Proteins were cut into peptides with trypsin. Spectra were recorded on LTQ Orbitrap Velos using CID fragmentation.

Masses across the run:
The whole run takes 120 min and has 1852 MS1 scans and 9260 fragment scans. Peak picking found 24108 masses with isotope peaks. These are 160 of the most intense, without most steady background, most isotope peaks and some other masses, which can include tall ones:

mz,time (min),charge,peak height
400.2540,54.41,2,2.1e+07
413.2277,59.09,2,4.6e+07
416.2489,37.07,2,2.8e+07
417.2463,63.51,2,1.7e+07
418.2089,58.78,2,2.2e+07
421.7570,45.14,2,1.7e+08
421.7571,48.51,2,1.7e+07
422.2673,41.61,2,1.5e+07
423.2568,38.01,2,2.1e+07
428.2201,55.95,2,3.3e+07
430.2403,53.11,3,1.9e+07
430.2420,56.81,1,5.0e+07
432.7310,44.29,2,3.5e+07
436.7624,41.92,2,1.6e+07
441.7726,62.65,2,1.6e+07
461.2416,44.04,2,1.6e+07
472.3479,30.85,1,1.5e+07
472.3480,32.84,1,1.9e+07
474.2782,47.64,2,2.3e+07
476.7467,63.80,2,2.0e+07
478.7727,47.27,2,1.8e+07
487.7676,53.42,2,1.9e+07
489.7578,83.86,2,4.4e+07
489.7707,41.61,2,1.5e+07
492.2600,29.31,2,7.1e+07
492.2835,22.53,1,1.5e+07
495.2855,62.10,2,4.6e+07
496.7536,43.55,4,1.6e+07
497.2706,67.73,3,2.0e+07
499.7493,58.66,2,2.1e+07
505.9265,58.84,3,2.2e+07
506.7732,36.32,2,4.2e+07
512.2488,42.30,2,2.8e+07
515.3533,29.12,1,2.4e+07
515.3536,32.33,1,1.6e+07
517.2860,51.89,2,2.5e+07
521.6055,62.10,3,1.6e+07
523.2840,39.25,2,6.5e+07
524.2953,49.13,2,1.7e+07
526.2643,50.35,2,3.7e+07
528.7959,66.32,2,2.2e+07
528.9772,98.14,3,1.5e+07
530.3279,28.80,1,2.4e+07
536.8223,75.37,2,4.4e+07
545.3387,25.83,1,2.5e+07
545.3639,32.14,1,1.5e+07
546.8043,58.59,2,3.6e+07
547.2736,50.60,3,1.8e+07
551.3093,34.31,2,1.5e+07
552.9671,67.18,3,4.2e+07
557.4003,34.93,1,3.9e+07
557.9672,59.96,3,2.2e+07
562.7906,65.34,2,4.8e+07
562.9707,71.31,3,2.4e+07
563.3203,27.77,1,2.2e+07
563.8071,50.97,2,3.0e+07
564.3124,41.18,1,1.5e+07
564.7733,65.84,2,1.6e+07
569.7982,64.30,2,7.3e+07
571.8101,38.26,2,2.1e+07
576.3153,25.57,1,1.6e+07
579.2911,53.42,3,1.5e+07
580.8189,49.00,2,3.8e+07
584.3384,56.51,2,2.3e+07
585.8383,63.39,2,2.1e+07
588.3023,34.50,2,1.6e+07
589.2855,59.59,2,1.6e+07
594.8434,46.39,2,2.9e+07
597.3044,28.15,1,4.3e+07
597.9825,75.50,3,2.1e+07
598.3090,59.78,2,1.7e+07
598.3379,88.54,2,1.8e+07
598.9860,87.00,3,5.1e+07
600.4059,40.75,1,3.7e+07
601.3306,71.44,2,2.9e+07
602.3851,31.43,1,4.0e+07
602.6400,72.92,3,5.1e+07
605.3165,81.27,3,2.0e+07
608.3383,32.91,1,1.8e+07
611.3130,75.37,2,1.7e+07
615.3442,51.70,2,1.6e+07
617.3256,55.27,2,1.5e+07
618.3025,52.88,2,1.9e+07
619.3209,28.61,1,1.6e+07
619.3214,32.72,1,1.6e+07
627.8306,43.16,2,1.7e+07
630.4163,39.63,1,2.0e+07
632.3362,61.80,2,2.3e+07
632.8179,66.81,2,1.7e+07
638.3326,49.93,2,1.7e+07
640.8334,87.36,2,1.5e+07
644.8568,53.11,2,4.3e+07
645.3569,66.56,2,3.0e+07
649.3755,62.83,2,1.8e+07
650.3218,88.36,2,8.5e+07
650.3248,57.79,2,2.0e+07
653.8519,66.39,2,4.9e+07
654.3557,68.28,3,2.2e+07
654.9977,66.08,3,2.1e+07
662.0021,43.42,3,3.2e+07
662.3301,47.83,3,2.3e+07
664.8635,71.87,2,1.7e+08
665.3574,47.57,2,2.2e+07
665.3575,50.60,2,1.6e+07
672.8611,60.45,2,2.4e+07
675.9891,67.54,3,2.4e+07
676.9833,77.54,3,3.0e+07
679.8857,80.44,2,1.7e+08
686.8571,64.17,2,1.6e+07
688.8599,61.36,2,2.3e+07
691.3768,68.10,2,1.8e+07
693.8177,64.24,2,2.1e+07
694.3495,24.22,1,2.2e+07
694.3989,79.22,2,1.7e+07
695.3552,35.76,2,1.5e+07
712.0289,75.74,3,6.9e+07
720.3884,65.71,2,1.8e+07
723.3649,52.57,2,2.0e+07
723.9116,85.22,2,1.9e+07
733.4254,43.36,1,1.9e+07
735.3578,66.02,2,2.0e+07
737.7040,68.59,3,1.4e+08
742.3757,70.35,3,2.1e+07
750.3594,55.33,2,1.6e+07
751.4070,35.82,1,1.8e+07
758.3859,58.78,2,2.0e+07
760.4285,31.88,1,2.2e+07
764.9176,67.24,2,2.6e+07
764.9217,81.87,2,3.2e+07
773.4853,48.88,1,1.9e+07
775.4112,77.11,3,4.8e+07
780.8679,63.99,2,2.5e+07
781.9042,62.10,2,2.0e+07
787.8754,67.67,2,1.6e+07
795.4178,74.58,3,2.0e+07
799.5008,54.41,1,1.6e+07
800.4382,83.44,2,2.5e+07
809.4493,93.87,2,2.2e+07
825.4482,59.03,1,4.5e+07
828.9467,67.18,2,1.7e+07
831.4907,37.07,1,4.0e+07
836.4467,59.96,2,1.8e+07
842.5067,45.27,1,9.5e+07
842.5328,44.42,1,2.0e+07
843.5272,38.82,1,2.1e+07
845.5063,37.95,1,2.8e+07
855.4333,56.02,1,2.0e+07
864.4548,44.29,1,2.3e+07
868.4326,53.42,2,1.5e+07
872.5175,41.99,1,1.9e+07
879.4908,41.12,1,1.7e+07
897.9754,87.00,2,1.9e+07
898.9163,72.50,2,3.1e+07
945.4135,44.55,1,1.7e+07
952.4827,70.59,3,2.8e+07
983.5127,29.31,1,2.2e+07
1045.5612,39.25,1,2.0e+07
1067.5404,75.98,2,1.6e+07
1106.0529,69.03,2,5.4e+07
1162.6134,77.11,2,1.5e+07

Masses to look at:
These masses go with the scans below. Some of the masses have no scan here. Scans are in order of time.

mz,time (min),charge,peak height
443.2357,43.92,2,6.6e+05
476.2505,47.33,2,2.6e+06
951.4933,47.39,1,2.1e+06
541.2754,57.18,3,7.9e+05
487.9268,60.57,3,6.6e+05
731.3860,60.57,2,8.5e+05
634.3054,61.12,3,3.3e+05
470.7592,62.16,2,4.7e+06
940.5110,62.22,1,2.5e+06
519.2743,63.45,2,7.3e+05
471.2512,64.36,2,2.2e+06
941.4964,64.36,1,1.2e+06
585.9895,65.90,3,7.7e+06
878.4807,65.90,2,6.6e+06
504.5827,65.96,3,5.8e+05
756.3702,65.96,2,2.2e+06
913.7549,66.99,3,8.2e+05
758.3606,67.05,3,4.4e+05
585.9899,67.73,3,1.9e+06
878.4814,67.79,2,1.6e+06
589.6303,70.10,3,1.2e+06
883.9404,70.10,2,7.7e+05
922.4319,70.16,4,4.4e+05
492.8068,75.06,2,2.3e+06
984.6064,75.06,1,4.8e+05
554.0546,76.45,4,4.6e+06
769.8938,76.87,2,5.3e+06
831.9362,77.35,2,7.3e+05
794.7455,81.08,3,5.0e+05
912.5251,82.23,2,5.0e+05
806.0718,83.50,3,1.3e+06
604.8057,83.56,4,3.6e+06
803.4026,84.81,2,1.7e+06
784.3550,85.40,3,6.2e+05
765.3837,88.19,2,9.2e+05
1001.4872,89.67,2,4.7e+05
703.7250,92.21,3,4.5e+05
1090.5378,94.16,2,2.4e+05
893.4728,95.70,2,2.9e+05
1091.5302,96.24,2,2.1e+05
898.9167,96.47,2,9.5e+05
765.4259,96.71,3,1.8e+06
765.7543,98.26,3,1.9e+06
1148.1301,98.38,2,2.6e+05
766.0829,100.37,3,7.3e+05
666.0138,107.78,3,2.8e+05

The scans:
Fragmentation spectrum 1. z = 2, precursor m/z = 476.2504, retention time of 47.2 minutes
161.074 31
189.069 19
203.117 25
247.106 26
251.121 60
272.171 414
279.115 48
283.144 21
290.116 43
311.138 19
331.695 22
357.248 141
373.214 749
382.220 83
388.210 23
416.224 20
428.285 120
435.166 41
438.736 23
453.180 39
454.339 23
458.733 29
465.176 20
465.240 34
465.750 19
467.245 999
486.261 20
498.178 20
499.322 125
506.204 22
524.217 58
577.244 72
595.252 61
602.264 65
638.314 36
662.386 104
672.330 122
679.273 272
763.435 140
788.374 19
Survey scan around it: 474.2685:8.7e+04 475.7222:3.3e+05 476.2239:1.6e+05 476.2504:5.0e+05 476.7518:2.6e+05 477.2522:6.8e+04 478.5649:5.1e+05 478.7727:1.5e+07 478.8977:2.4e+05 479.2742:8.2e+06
Fragment assignments: 357.248 -> y3; 428.285 -> y4; 499.322 -> y5; 662.386 -> y6; 331.695 -> y6^2; 763.435 -> y7; 382.220 -> y7^2; 189.069 -> b2; 290.116 -> b3; 453.180 -> b4; 524.217 -> b5; 595.252 -> b6; 373.214 -> y7-H2O^2; 438.736 -> y8-H2O^2; 435.166 -> b4-H2O; 506.204 -> b5-H2O; 577.244 -> b6-H2O; 161.074 -> a2; 467.245 -> precursor-H2O^2
Suggested sequence: GMTYAAPLK, 99%

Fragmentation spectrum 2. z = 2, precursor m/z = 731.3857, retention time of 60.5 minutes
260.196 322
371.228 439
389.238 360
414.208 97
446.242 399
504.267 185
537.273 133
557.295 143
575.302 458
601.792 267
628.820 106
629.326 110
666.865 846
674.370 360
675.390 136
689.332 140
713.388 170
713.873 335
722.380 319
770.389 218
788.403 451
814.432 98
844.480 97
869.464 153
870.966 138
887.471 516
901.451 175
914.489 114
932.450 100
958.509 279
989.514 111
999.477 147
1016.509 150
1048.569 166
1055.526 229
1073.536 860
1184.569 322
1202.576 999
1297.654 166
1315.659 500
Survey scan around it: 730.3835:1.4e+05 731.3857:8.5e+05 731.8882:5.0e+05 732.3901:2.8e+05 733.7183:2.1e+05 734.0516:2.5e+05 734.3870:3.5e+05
Fragment assignments: 260.196 -> y2; 389.238 -> y3; 504.267 -> y4; 575.302 -> y5; 674.370 -> y6; 844.480 -> y8; 1048.569 -> y10; 666.865 -> y13^2; 414.208 -> b4; 689.332 -> b7; 788.403 -> b8; 887.471 -> b9; 958.509 -> b10; 1073.536 -> b11; 537.273 -> b11^2; 1202.576 -> b12; 601.792 -> b12^2; 1315.659 -> b13; 371.228 -> y3-H2O; 557.295 -> y5-H2O; 770.389 -> b8-H2O; 869.464 -> b9-H2O; 1055.526 -> b11-H2O; 1184.569 -> b12-H2O; 1297.654 -> b13-H2O; 722.380 -> precursor-H2O^2
Suggested sequence: EAGRGFAVVADEIK, 99%

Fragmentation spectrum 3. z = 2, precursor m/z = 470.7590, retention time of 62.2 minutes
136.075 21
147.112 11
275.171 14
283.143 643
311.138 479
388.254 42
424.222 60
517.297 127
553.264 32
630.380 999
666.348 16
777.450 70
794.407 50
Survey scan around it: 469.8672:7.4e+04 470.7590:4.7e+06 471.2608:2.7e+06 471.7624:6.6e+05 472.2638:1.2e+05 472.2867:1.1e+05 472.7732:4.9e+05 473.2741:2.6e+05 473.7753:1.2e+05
Fragment assignments: 147.112 -> y1; 275.171 -> y2; 388.254 -> y3; 517.297 -> y4; 630.380 -> y5; 777.450 -> y6; 311.138 -> b2; 424.222 -> b3; 553.264 -> b4; 666.348 -> b5; 794.407 -> b6; 283.143 -> a2; 136.075 -> immonium Y
Suggested sequence: YFLEIQK, 99%

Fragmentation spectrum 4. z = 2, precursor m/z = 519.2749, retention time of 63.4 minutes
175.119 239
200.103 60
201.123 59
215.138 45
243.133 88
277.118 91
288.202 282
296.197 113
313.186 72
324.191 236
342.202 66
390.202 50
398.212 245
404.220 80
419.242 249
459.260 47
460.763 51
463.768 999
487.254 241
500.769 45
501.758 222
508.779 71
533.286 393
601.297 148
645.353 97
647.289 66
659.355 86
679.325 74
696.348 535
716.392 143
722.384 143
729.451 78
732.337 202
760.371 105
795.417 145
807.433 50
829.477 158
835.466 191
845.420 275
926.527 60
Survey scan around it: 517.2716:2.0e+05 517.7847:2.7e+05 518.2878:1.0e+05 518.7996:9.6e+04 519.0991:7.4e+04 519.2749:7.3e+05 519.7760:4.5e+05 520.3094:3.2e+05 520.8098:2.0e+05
Fragment assignments: 175.119 -> y1; 288.202 -> y2; 419.242 -> y3; 533.286 -> y4; 696.348 -> y5; 795.417 -> y6; 398.212 -> y6^2; 243.133 -> b2; 342.202 -> b3; 679.325 -> y5-NH3; 324.191 -> b3-H2O; 487.254 -> b4-H2O; 601.297 -> b5-H2O; 732.337 -> b6-H2O; 845.420 -> b7-H2O; 215.138 -> a2
Suggested sequence: ELVYNMIR, 98%

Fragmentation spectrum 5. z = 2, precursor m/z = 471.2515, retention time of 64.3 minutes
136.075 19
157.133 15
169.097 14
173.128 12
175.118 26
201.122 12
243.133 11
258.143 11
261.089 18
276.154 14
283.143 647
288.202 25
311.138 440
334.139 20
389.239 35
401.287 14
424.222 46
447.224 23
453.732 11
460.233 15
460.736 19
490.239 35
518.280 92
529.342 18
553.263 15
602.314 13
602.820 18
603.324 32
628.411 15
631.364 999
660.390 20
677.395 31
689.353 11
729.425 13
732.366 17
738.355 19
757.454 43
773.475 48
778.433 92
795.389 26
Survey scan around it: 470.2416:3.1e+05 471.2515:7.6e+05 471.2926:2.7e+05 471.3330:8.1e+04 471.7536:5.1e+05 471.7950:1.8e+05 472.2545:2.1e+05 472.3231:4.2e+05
Compared with scan 3, this peptide measures about 0.99 Da heavier. Shared peaks include scan 3's b2, b3 and b4. Moved by the same mass: scan 3's b6 to 795.389, y2 to 276.154, y3 to 389.239, y4 to 518.280, y5 to 631.364.
Fragment assignments: 276.154 -> y2; 389.239 -> y3; 518.280 -> y4; 631.364 -> y5; 778.433 -> y6; 311.138 -> b2; 424.222 -> b3; 553.263 -> b4; 795.389 -> b6; 258.143 -> y2-H2O; 283.143 -> a2; 243.133 -> LE internal; 136.075 -> immonium Y
Suggested sequence: YFLEIQ(deam)K, 99%

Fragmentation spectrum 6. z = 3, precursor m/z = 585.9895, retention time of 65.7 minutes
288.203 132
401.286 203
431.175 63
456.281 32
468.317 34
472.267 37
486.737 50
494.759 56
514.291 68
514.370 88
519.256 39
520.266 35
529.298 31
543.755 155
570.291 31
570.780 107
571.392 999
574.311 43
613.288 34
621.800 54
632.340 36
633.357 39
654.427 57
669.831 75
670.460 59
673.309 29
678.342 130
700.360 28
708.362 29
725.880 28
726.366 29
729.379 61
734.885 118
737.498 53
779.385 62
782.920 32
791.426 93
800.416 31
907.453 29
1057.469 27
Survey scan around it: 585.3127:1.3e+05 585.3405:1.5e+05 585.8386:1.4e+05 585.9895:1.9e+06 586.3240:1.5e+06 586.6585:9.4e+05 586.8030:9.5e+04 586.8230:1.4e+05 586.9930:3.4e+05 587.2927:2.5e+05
Fragment assignments: 288.203 -> y2; 401.286 -> y3; 514.370 -> y4; 571.392 -> y5; 670.460 -> y6; 708.362 -> y14^2; 456.281 -> b4; 729.379 -> b7; 800.416 -> b8; 486.737 -> b10^2; 543.755 -> b11^2; 621.800 -> b13^2; 678.342 -> b14^2; 734.885 -> b15^2; 791.426 -> b16^2; 613.288 -> b13-NH3^2; 669.831 -> b14-NH3^2; 725.880 -> b15-H2O^2; 726.366 -> b15-NH3^2; 782.920 -> b16-NH3^2
Suggested sequence: KVLDSGQ(deam)AGDNVGLLLR, 95%

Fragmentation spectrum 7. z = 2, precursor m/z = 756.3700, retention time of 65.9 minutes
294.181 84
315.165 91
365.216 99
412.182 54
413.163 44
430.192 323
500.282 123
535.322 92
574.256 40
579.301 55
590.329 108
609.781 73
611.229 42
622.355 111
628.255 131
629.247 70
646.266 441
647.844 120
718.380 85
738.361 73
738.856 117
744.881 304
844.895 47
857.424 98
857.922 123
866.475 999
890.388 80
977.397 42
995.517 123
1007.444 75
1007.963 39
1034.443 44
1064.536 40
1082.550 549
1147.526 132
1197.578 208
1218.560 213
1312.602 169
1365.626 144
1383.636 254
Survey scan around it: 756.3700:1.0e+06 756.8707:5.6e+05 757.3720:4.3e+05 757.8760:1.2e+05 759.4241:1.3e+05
Fragment assignments: 294.181 -> y2; 365.216 -> y3; 535.322 -> y5; 622.355 -> y6; 866.475 -> y8; 995.517 -> y9; 1082.550 -> y10; 1197.578 -> y11; 1312.602 -> y12; 1383.636 -> y13; 315.165 -> b3; 430.192 -> b4; 646.266 -> b6; 890.388 -> b8; 1034.443 -> b10; 1147.526 -> b11; 1218.560 -> b12; 609.781 -> b12^2; 1365.626 -> b13; 1064.536 -> y10-H2O; 412.182 -> b4-H2O; 413.163 -> b4-NH3; 628.255 -> b6-H2O
Suggested sequence: KAN(deam)DSEPFSGLAFK, 99%

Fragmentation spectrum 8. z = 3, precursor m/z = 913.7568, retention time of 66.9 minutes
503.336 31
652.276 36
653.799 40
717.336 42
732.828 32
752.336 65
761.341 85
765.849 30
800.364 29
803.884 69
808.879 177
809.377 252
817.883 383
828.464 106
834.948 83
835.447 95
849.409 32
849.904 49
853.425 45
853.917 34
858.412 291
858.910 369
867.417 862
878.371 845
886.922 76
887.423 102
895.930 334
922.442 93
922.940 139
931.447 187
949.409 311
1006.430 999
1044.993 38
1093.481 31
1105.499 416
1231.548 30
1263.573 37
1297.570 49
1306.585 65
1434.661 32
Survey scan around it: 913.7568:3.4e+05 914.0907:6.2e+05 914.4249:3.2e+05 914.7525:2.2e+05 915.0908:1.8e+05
Fragment assignments: 652.276 -> y6; 878.371 -> y8; 949.409 -> y9; 1006.430 -> y10; 1105.499 -> y11; 717.336 -> y15^2; 1263.573 -> y25^2; 849.409 -> b8; 1093.481 -> b10; 1306.585 -> b12; 653.799 -> b12^2; 732.828 -> b14^2; 761.341 -> b15^2; 817.883 -> b16^2; 867.417 -> b17^2; 895.930 -> b18^2; 931.447 -> b19^2; 1231.548 -> b25^2; 752.336 -> b15-H2O^2; 808.879 -> b16-H2O^2; 809.377 -> b16-NH3^2; 858.412 -> b17-H2O^2; 858.910 -> b17-NH3^2; 886.922 -> b18-H2O^2; 887.423 -> b18-NH3^2; 922.442 -> b19-H2O^2; 922.940 -> b19-NH3^2
Suggested sequence: NVGSFDKTEDNVGTGIVGAPECGDVMK, 90%

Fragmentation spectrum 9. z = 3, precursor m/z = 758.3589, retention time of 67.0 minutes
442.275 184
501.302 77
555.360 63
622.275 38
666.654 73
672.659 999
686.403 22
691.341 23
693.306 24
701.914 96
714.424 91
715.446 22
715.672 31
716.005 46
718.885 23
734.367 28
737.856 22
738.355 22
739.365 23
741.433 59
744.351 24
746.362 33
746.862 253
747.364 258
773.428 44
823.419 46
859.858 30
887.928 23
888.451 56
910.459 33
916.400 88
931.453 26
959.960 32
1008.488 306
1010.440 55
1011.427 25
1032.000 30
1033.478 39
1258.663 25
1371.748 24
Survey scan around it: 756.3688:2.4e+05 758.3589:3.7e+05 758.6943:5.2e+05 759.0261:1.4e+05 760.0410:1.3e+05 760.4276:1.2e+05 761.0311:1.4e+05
Fragment assignments: 442.275 -> y4; 555.360 -> y5; 686.403 -> y6; 773.428 -> y7; 888.451 -> y8; 823.419 -> y15^2; 887.928 -> y16^2; 931.453 -> y17^2; 959.960 -> y18^2; 1008.488 -> y19^2; 672.659 -> y19^3; 715.672 -> y20^3; 693.306 -> b14^2; 859.858 -> b17^2; 916.400 -> b18^2; 716.005 -> y20^3 13C
Suggested sequence: AGEPGSESEANDKLDSMIPLGR, 90%

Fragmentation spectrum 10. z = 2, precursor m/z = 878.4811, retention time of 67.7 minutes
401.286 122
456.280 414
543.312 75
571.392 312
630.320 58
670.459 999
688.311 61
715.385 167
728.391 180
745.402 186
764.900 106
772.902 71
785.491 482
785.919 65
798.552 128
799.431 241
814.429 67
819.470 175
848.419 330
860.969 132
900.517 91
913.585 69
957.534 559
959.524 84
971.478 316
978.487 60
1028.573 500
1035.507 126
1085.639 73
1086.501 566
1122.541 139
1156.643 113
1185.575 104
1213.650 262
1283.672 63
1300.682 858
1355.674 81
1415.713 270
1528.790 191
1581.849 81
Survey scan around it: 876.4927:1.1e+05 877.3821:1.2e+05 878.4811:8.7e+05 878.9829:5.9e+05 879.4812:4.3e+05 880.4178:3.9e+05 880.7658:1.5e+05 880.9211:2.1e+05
The same neutral mass as scan 6, at another charge, but 2 min later. A modification may sit on another residue here, which would move the fragments between the two sites. The peaks in common include that scan's b4, y3, y5 and y6.
Fragment assignments: 401.286 -> y3; 571.392 -> y5; 670.459 -> y6; 785.491 -> y7; 900.517 -> y8; 957.534 -> y9; 1028.573 -> y10; 1156.643 -> y11; 1213.650 -> y12; 1300.682 -> y13; 1415.713 -> y14; 1528.790 -> y15; 764.900 -> y15^2; 814.429 -> y16^2; 456.280 -> b4; 543.312 -> b5; 728.391 -> b7; 799.431 -> b8; 971.478 -> b10; 1086.501 -> b11; 1185.575 -> b12; 1355.674 -> b14; 1581.849 -> b16; 1283.672 -> y13-NH3
Suggested sequence: KVLDSGQAGDN(deam)VGLLLR, 99%

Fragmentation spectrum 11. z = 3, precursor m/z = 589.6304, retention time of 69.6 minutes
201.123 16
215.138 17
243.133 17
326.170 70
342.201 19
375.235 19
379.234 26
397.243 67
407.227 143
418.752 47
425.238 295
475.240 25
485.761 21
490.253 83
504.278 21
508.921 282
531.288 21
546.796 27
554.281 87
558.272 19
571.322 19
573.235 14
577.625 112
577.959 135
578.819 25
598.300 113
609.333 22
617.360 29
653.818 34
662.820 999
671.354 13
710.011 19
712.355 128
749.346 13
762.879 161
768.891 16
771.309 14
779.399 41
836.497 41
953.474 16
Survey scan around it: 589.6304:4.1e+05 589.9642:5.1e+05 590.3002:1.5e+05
Fragment assignments: 609.333 -> y5; 490.253 -> y9^2; 546.796 -> y10^2; 598.300 -> y11^2; 662.820 -> y12^2; 712.355 -> y13^2; 475.240 -> y13^3; 762.879 -> y14^2; 508.921 -> y14^3; 243.133 -> b2; 653.818 -> y12-H2O^2; 326.170 -> b3-H2O; 425.238 -> b4-H2O; 554.281 -> b5-H2O; 215.138 -> a2; 201.123 -> TV internal
Suggested sequence: EITVECLPAAMPDHLK, 90%

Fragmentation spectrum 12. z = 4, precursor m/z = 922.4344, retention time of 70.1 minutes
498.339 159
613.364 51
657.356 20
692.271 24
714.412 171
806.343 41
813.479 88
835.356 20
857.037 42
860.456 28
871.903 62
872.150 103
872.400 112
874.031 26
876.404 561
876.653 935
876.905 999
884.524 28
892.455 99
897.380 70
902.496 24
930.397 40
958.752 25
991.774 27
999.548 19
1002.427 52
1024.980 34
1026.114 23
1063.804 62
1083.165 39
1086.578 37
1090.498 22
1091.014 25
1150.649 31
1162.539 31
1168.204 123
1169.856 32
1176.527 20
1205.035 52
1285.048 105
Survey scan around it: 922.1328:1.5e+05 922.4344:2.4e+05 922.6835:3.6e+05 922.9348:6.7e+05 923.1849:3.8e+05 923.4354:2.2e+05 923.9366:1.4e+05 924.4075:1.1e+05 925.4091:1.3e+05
Fragment assignments: 498.339 -> y4; 613.364 -> y5; 714.412 -> y6; 813.479 -> y7; 884.524 -> y8; 999.548 -> y9; 1086.578 -> y10; 1083.165 -> y29^3; 1168.204 -> y32^3; 876.404 -> y32^4; 958.752 -> b27^3; 991.774 -> b28^3; 1063.804 -> b30^3; 876.653 -> y32^4 13C; 876.905 -> y32^4 13C2
Suggested sequence: ALPGTPNLMHNEDSDEHDEKGDVVSDAVTDPLIR, 90%

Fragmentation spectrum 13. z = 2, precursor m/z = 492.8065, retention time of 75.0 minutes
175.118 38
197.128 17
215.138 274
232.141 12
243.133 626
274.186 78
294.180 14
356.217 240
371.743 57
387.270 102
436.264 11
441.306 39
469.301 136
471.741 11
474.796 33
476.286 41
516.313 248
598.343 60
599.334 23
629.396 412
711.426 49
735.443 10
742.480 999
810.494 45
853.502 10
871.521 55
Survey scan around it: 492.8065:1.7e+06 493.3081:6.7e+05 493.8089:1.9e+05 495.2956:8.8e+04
Fragment assignments: 175.118 -> y1; 274.186 -> y2; 387.270 -> y3; 516.313 -> y4; 629.396 -> y5; 742.480 -> y6; 371.743 -> y6^2; 871.521 -> y7; 436.264 -> y7^2; 243.133 -> b2; 356.217 -> b3; 469.301 -> b4; 598.343 -> b5; 711.426 -> b6; 810.494 -> b7; 215.138 -> a2; 441.306 -> a4
Suggested sequence: IQ(deam)ILEIVR, 99%

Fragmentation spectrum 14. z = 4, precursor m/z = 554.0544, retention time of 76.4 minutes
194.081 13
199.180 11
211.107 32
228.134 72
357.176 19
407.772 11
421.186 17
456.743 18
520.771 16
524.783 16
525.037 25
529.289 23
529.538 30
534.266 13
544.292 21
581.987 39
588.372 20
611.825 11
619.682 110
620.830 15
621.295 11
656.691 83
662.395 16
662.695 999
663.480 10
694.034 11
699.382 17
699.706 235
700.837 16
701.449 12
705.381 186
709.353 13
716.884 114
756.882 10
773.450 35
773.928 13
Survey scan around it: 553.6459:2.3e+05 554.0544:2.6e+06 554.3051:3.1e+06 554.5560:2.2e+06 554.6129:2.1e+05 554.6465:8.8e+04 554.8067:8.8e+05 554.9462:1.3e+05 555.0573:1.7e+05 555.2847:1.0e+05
Fragment assignments: 588.372 -> y5; 701.449 -> y6; 407.772 -> y7^2; 544.292 -> y14^3; 581.987 -> y15^3; 619.682 -> y16^3; 662.695 -> y17^3; 705.381 -> y18^3; 529.289 -> y18^4; 228.134 -> b2; 357.176 -> b3; 756.882 -> b13^2; 211.107 -> b2-NH3; 529.538 -> y18^4 13C
Suggested sequence: VQEILTARDDQ(deam)EILEALKK, 75%

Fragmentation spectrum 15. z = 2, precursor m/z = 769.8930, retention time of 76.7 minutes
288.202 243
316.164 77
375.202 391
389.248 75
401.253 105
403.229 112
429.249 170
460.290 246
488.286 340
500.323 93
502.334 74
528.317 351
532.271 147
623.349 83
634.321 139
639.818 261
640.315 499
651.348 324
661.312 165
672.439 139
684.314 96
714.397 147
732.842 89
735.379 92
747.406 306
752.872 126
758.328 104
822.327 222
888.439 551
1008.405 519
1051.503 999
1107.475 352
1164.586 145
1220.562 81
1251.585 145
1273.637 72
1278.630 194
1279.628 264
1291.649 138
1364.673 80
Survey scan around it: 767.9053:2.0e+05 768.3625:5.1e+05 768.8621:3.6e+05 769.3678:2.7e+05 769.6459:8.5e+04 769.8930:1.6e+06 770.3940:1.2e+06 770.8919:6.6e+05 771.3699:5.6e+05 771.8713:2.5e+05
Fragment assignments: 288.202 -> y2; 403.229 -> y3; 532.271 -> y4; 661.312 -> y5; 888.439 -> y7; 1051.503 -> y8; 1164.586 -> y9; 1278.630 -> y10; 639.818 -> y10^2; 375.202 -> b3; 488.286 -> b4; 651.348 -> b5; 1251.585 -> b10; 1364.673 -> b11; 758.328 -> y6-NH3; 634.321 -> b5-NH3; 747.406 -> b6-NH3; 460.290 -> a4; 623.349 -> a5; 1279.628 -> y10 13C
Suggested sequence: FINIYLNEEDIR, 99%

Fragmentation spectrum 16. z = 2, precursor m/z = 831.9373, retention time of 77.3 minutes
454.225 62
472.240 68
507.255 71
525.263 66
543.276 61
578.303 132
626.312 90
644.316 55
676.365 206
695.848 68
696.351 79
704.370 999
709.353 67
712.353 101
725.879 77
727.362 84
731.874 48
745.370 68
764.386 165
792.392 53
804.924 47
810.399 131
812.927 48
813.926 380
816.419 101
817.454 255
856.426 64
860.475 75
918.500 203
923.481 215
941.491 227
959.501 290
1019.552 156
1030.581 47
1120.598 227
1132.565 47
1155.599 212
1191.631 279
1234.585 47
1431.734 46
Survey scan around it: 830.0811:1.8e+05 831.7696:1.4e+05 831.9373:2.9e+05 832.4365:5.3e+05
Fragment assignments: 704.370 -> y6; 817.454 -> y7; 918.500 -> y8; 1019.552 -> y9; 1120.598 -> y10; 1191.631 -> y11; 472.240 -> b5; 543.276 -> b6; 644.316 -> b7; 745.370 -> b8; 959.501 -> b10; 1431.734 -> b14; 454.225 -> b5-H2O; 525.263 -> b6-H2O; 626.312 -> b7-H2O; 727.362 -> b8-H2O; 941.491 -> b10-H2O
Suggested sequence: ETGAIATTTLPDFIGR, 90%

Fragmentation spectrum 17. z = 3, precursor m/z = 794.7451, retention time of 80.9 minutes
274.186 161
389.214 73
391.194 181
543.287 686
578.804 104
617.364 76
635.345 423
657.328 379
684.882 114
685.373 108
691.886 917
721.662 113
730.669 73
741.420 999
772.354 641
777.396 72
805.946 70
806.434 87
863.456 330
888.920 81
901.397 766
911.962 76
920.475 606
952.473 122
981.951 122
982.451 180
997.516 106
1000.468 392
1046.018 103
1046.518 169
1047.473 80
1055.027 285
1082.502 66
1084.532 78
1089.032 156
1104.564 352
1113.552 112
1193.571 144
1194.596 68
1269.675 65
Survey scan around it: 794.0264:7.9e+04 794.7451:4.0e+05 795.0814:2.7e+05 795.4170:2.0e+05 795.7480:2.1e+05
Fragment assignments: 274.186 -> y2; 389.214 -> y3; 543.287 -> y5; 657.328 -> y6; 772.354 -> y7; 901.397 -> y8; 1000.468 -> y9; 1113.552 -> y10; 578.804 -> b10^2; 1269.675 -> b11; 635.345 -> b11^2; 691.886 -> b12^2; 741.420 -> b13^2; 805.946 -> b14^2; 863.456 -> b15^2; 920.475 -> b16^2; 997.516 -> b18^2; 1055.027 -> b19^2; 1104.564 -> b20^2; 982.451 -> y9-H2O; 911.962 -> b16-NH3^2; 1046.018 -> b19-H2O^2; 1046.518 -> b19-NH3^2
Suggested sequence: IEEVGRPVEFLLVEDNPGDVR, 99%

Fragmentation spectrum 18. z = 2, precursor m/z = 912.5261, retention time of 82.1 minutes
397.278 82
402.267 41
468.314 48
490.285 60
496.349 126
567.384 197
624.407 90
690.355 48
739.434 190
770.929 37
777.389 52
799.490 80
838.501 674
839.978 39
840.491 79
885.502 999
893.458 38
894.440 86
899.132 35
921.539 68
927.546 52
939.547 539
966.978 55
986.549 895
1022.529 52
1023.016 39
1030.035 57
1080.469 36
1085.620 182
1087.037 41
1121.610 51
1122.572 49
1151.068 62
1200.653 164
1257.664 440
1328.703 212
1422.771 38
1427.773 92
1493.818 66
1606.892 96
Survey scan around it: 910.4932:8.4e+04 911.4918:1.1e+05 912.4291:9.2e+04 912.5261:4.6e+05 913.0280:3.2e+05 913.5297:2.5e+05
Fragment assignments: 402.267 -> y4; 885.502 -> y9; 986.549 -> y10; 1085.620 -> y11; 1200.653 -> y12; 1257.664 -> y13; 1328.703 -> y14; 1427.773 -> y15; 770.929 -> y16^2; 397.278 -> b4; 496.349 -> b5; 567.384 -> b6; 624.407 -> b7; 739.434 -> b8; 838.501 -> b9; 939.547 -> b10; 1422.771 -> b15; 1493.818 -> b16; 1606.892 -> b17; 921.539 -> b10-H2O
Suggested sequence: AVLIVAGDVTPDSALALAK, 99%

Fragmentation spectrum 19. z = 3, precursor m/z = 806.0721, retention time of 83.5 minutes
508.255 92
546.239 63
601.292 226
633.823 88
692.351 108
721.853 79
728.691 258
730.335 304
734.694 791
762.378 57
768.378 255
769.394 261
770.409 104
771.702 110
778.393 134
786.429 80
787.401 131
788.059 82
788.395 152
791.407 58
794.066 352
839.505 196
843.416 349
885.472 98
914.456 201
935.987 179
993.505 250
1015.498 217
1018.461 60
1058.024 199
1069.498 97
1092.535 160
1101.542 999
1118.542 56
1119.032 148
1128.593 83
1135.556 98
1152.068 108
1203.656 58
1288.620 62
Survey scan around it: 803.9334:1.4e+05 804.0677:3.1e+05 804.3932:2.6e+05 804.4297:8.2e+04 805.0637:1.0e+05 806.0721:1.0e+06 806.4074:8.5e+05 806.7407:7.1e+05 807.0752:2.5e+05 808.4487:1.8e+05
Fragment assignments: 601.292 -> y5; 730.335 -> y6; 843.416 -> y7; 914.456 -> y8; 1015.498 -> y9; 508.255 -> y9^2; 1128.593 -> y10; 885.472 -> y16^2; 935.987 -> y17^2; 993.505 -> y18^2; 1058.024 -> y19^2; 1101.542 -> y20^2; 734.694 -> y20^3; 1152.068 -> y21^2; 768.378 -> y21^3; 546.239 -> b5; 1018.461 -> b9; 1288.620 -> b12; 787.401 -> b15^2; 1135.556 -> b21^2; 1092.535 -> y20-H2O^2; 692.351 -> b13-H2O^2; 778.393 -> b15-H2O^2
Suggested sequence: LTSEDTEELKAALTALQ(deam)TESHK, 98%

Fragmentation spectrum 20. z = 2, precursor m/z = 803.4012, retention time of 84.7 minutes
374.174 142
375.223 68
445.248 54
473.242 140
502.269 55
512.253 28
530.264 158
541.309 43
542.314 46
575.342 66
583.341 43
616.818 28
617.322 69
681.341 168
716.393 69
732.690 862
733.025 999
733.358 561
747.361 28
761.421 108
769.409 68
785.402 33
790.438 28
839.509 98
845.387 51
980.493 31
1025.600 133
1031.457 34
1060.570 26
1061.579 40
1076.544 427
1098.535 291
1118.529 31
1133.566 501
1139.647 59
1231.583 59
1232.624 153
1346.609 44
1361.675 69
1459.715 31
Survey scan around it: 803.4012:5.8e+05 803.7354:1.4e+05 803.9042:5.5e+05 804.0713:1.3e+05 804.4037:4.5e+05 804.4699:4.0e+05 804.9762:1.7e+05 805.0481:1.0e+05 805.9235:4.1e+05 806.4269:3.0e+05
Fragment assignments: 375.223 -> y3; 575.342 -> y5; 761.421 -> y6; 1076.544 -> y9; 1133.566 -> y10; 1232.624 -> y11; 616.818 -> y11^2; 1361.675 -> y12; 681.341 -> y12^2; 374.174 -> b3; 473.242 -> b4; 530.264 -> b5; 845.387 -> b8; 1231.583 -> b11; 1346.609 -> b12; 512.253 -> b5-H2O; 445.248 -> a4; 502.269 -> a5
Suggested sequence: IMEVGPSMWTVDIK, 99%

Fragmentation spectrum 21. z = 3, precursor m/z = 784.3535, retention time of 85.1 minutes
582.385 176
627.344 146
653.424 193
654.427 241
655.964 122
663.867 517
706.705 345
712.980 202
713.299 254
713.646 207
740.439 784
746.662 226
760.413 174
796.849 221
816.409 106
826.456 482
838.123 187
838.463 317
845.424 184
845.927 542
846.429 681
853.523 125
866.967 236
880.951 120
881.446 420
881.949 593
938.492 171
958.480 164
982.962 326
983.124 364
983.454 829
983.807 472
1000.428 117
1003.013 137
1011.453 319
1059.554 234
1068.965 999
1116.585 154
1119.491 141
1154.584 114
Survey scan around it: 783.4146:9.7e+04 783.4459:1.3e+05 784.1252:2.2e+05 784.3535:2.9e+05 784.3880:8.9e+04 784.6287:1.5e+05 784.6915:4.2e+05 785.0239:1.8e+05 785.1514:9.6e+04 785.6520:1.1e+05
Fragment assignments: 1000.428 -> y9; 796.849 -> y15^2; 1011.453 -> y19^2; 1068.965 -> y20^2; 712.980 -> y20^3; 1119.491 -> y21^2; 746.662 -> y21^3
Suggested sequence: ITDGPFQGFSGMISEVDNDHGK, 90%

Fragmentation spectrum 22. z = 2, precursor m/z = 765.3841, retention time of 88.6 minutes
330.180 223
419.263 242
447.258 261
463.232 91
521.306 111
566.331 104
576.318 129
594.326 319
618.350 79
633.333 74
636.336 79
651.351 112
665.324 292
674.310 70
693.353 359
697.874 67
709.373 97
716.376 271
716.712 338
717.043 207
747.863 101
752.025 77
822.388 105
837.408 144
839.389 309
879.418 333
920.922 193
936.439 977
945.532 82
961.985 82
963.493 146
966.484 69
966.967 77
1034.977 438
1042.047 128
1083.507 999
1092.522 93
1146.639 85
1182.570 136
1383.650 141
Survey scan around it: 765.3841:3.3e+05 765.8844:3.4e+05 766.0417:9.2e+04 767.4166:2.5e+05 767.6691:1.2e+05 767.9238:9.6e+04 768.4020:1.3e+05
Fragment assignments: 521.306 -> y4; 636.336 -> y5; 693.353 -> y6; 822.388 -> y7; 879.418 -> y8; 936.439 -> y9; 1083.507 -> y10; 1182.570 -> y11; 665.324 -> y12^2; 447.258 -> b4; 594.326 -> b5; 651.351 -> b6; 837.408 -> b8; 1383.650 -> b13; 330.180 -> b3-H2O; 576.318 -> b5-H2O; 633.333 -> b6-H2O; 419.263 -> a4; 566.331 -> a5
Suggested sequence: LSFVFGGEGDNFLK, 99%

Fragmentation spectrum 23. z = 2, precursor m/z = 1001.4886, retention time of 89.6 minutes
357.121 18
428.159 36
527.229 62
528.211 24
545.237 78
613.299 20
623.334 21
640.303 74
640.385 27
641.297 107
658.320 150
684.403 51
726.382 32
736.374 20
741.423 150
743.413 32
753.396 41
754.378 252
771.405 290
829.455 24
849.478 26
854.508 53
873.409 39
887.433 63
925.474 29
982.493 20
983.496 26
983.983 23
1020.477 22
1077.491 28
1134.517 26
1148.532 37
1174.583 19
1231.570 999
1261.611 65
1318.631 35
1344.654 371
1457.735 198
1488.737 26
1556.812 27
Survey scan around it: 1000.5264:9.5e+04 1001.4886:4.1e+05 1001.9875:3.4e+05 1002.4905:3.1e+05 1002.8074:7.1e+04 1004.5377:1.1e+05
Fragment assignments: 873.409 -> y7; 1020.477 -> y8; 1077.491 -> y9; 1134.517 -> y10; 1231.570 -> y11; 1344.654 -> y12; 1457.735 -> y13; 1556.812 -> y14; 545.237 -> b5; 658.320 -> b6; 771.405 -> b7; 925.474 -> b9; 982.493 -> b10; 357.121 -> b3-H2O; 428.159 -> b4-H2O; 527.229 -> b5-H2O; 528.211 -> b5-NH3; 640.303 -> b6-H2O; 641.297 -> b6-NH3; 753.396 -> b7-H2O; 754.378 -> b7-NH3; 743.413 -> a7
Suggested sequence: EMNAVILPGGFSYGDYLR, 90%

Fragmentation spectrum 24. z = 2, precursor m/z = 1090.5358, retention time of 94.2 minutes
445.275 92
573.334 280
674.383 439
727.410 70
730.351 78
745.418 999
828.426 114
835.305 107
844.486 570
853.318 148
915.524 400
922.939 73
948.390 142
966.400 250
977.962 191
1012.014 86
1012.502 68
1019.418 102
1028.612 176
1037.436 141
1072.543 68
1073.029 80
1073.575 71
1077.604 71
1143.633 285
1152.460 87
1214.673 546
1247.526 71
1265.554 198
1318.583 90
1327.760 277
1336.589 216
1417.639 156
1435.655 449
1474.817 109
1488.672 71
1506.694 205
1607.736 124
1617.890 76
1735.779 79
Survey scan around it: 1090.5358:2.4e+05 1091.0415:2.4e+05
Fragment assignments: 445.275 -> y4; 573.334 -> y6; 674.383 -> y7; 745.418 -> y8; 844.486 -> y9; 915.524 -> y10; 1028.612 -> y11; 1143.633 -> y12; 1214.673 -> y13; 1327.760 -> y14; 1474.817 -> y15; 853.318 -> b8; 966.400 -> b9; 1037.436 -> b10; 1152.460 -> b11; 1265.554 -> b12; 1336.589 -> b13; 1435.655 -> b14; 1506.694 -> b15; 1607.736 -> b16; 1735.779 -> b18; 727.410 -> y8-H2O; 835.305 -> b8-H2O; 948.390 -> b9-H2O; 1019.418 -> b10-H2O; 1247.526 -> b12-H2O; 1318.583 -> b13-H2O; 1417.639 -> b14-H2O; 1488.672 -> b15-H2O
Suggested sequence: SGESEDTFIADLAVATGAGQIK, 99%

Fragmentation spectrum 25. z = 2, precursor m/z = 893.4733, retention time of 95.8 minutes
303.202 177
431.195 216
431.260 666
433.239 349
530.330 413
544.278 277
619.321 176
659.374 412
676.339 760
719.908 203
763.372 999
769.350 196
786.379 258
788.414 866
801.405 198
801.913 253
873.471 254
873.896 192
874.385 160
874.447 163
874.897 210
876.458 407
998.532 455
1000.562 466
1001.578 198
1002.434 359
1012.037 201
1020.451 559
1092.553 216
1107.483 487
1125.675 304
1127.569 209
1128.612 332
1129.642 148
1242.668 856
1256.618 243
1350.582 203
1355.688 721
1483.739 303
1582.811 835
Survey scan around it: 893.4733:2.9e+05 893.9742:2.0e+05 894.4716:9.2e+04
Fragment assignments: 303.202 -> y3; 431.260 -> y4; 530.330 -> y5; 659.374 -> y6; 788.414 -> y7; 1000.562 -> y9; 1128.612 -> y10; 1242.668 -> y11; 801.405 -> y14^2; 431.195 -> b4; 544.278 -> b5; 786.379 -> b7; 998.532 -> b9; 1127.569 -> b10; 1256.618 -> b11; 1355.688 -> b12; 1483.739 -> b13; 1582.811 -> b14; 769.350 -> b7-NH3; 801.913 -> y14^2 13C
Suggested sequence: AIDMINQIVEEVQVGK, 99%

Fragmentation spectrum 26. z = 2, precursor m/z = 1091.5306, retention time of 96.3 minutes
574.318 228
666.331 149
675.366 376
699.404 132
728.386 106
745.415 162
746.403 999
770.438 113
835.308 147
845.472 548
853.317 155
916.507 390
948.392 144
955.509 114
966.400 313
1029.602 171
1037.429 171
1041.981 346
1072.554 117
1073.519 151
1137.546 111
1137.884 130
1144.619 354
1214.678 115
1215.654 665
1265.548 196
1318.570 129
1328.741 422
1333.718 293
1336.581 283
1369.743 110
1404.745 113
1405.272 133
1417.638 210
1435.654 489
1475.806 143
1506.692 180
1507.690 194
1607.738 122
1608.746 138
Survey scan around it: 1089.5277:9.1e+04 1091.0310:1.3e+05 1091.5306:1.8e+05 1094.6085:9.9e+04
Fragment assignments: 574.318 -> y6; 675.366 -> y7; 746.403 -> y8; 845.472 -> y9; 916.507 -> y10; 1144.619 -> y12; 1215.654 -> y13; 1328.741 -> y14; 1475.806 -> y15; 853.317 -> b8; 966.400 -> b9; 1265.548 -> b12; 1336.581 -> b13; 1435.654 -> b14; 1506.692 -> b15; 1607.738 -> b16; 728.386 -> y8-H2O; 835.308 -> b8-H2O; 948.392 -> b9-H2O; 1318.570 -> b13-H2O; 1417.638 -> b14-H2O; 1507.690 -> b15 13C; 1608.746 -> b16 13C
Suggested sequence: SGESEDTFIADLAVATGAGQ(deam)IK picked at isotope +1, 80%

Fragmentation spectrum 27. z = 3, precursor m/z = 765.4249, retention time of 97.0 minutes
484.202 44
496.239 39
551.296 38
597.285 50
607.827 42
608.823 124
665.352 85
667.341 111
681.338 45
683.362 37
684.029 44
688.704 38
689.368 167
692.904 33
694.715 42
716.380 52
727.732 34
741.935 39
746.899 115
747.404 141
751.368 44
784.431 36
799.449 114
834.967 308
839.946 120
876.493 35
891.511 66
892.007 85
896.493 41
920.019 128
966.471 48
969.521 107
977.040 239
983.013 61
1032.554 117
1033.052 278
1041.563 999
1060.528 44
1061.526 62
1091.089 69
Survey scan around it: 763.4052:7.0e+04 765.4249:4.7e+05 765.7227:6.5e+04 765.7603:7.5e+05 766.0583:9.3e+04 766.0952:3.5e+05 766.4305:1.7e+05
Fragment assignments: 741.935 -> y14^2; 799.449 -> y15^2; 834.967 -> y16^2; 891.511 -> y17^2; 920.019 -> y18^2; 977.040 -> y19^2; 1041.563 -> y20^2; 694.715 -> y20^3; 1091.089 -> y21^2; 727.732 -> y21^3; 1032.554 -> y20-H2O^2; 1033.052 -> y20-NH3^2; 496.239 -> b5-NH3; 892.007 -> y17^2 13C
Suggested sequence: IVENGLADVVLLDIRDGVAQGK, 90%

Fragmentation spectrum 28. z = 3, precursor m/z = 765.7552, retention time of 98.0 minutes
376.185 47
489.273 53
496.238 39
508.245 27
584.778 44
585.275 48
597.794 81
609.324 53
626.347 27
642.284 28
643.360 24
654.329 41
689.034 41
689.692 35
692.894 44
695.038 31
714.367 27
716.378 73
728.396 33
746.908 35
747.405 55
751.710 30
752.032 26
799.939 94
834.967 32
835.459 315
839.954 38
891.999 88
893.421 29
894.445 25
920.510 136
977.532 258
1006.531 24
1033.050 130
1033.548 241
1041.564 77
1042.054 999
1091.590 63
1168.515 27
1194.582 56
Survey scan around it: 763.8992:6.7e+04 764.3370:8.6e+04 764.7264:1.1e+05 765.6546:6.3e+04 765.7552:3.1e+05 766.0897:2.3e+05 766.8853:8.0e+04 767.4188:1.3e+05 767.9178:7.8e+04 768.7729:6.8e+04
Relative to scan 27, this peptide measures about 0.99 Da heavier. Shifted by that mass, divided by the ion's charge: that scan's y15^2 to 799.939, y16^2 to 835.459, y17^2 to 891.999, y18^2 to 920.510, y19^2 to 977.532.
Fragment assignments: 643.360 -> y12^2; 692.894 -> y13^2; 799.939 -> y15^2; 835.459 -> y16^2; 891.999 -> y17^2; 920.510 -> y18^2; 977.532 -> y19^2; 1042.054 -> y20^2; 695.038 -> y20^3; 1091.590 -> y21^2; 626.347 -> b6; 1033.050 -> y20-H2O^2; 1033.548 -> y20-NH3^2; 496.238 -> b5-NH3; 609.324 -> b6-NH3
Suggested sequence: IVENGLADVVLLDIRDGVAQ(deam)GK, 75%

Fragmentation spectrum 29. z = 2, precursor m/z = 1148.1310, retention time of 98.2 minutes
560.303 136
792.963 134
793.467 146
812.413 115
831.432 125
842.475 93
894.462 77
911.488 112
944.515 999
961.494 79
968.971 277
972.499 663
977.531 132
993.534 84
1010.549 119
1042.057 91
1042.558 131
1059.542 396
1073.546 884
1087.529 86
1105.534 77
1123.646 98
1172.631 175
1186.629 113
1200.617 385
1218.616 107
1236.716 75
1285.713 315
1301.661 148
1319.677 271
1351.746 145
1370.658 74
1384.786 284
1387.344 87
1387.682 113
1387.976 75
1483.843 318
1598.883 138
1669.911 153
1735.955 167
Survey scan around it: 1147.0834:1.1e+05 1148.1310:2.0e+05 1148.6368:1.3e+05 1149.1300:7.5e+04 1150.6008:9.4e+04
Fragment assignments: 560.303 -> y6; 831.432 -> y8; 944.515 -> y9; 1059.542 -> y10; 1172.631 -> y11; 1285.713 -> y12; 1384.786 -> y13; 1483.843 -> y14; 1598.883 -> y15; 1669.911 -> y16; 977.531 -> y19^2; 1042.057 -> y20^2; 812.413 -> b8; 911.488 -> b9; 1010.549 -> b10; 1123.646 -> b11; 1236.716 -> b12; 1351.746 -> b13; 1735.955 -> b16; 894.462 -> b9-NH3; 993.534 -> b10-NH3; 1042.558 -> y20^2 13C
Suggested sequence: IVENGLADVVLLDIRDGVAQ(deam)GK, 90%

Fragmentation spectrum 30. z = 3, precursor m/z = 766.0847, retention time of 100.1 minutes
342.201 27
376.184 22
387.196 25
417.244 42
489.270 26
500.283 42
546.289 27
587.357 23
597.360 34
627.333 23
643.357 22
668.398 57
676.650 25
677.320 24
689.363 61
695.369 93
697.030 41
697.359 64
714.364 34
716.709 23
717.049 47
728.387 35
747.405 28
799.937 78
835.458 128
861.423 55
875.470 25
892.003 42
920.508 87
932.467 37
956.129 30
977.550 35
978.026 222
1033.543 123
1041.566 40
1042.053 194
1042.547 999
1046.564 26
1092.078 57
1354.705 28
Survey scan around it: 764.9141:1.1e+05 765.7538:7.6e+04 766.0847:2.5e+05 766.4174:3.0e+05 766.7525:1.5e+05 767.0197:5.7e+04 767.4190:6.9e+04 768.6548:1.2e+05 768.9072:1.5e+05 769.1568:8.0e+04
Against scan 27, the neutral mass is about 1.98 Da heavier. Moved by the same mass, divided by the ion's charge: scan 27's y19^2 to 978.026, y20^2 to 1042.547, y20^3 to 695.369, y21^2 to 1092.078, y21^3 to 728.387.
Fragment assignments: 643.357 -> y12^2; 799.937 -> y15^2; 835.458 -> y16^2; 892.003 -> y17^2; 920.508 -> y18^2; 978.026 -> y19^2; 1042.547 -> y20^2; 695.369 -> y20^3; 1092.078 -> y21^2; 728.387 -> y21^3; 342.201 -> b3; 627.333 -> b6; 1033.543 -> y20-H2O^2
Suggested sequence: IVEN(deam)GLADVVLLDIRDGVAQ(deam)GK, 90%

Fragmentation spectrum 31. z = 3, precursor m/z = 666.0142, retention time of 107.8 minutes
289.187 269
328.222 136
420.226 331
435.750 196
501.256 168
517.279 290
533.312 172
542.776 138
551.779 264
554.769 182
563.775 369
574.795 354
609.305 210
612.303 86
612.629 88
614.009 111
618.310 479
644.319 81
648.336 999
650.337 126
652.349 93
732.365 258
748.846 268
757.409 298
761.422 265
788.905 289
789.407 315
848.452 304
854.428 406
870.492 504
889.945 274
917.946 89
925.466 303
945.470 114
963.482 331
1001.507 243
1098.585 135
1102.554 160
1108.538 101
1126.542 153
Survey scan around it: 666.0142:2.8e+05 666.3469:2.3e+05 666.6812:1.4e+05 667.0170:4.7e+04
Fragment assignments: no assignments
Suggested sequence: no confident match

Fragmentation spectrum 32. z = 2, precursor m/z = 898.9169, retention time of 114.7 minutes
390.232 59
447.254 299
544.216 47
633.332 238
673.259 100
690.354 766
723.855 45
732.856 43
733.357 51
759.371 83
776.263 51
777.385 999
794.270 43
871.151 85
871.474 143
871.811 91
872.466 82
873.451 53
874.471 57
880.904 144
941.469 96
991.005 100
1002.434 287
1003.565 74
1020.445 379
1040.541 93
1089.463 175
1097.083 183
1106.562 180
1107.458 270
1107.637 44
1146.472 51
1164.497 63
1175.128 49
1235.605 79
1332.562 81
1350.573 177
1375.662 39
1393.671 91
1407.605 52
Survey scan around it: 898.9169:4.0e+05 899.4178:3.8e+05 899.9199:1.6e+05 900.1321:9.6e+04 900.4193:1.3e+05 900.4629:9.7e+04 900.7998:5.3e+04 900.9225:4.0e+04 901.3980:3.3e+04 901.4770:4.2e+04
Fragment assignments: no assignments
Suggested sequence: unidentified

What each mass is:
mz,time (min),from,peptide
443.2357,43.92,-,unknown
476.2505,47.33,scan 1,GMTYAAPLK
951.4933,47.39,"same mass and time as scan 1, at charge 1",GMTYAAPLK
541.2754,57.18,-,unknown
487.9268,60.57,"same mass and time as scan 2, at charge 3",EAGRGFAVVADEIK
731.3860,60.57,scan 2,EAGRGFAVVADEIK
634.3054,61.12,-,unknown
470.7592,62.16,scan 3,YFLEIQK
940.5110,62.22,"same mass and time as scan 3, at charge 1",YFLEIQK
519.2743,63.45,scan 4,ELVYNMIR
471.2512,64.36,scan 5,YFLEIQ(deam)K
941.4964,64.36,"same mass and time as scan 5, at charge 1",YFLEIQ(deam)K
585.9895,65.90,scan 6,KVLDSGQ(deam)AGDNVGLLLR
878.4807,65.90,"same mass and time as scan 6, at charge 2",KVLDSGQ(deam)AGDNVGLLLR
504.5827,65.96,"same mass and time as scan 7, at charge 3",KAN(deam)DSEPFSGLAFK
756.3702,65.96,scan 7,KAN(deam)DSEPFSGLAFK
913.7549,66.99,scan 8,NVGSFDKTEDNVGTGIVGAPECGDVMK
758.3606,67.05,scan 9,AGEPGSESEANDKLDSMIPLGR
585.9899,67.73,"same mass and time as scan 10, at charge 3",KVLDSGQAGDN(deam)VGLLLR
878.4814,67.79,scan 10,KVLDSGQAGDN(deam)VGLLLR
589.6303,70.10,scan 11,EITVECLPAAMPDHLK
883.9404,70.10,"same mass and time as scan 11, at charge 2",EITVECLPAAMPDHLK
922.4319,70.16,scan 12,ALPGTPNLMHNEDSDEHDEKGDVVSDAVTDPLIR
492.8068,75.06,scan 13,IQ(deam)ILEIVR
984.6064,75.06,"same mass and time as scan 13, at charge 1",IQ(deam)ILEIVR
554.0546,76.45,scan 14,VQEILTARDDQ(deam)EILEALKK (uncertain)
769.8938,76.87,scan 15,FINIYLNEEDIR
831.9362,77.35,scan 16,ETGAIATTTLPDFIGR
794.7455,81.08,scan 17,IEEVGRPVEFLLVEDNPGDVR
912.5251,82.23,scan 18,AVLIVAGDVTPDSALALAK
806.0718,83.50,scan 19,LTSEDTEELKAALTALQ(deam)TESHK
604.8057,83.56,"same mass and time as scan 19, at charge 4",LTSEDTEELKAALTALQ(deam)TESHK
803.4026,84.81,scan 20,IMEVGPSMWTVDIK
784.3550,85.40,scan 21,ITDGPFQGFSGMISEVDNDHGK
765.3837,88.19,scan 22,LSFVFGGEGDNFLK
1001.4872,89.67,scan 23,EMNAVILPGGFSYGDYLR
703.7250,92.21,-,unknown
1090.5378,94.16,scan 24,SGESEDTFIADLAVATGAGQIK
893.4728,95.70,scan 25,AIDMINQIVEEVQVGK
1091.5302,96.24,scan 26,SGESEDTFIADLAVATGAGQ(deam)IK picked at isotope +1 (uncertain)
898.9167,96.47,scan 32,unknown
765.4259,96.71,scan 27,IVENGLADVVLLDIRDGVAQGK
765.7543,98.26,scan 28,IVENGLADVVLLDIRDGVAQ(deam)GK (uncertain)
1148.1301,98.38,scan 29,IVENGLADVVLLDIRDGVAQ(deam)GK
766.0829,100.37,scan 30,IVEN(deam)GLADVVLLDIRDGVAQ(deam)GK
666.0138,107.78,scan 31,unknown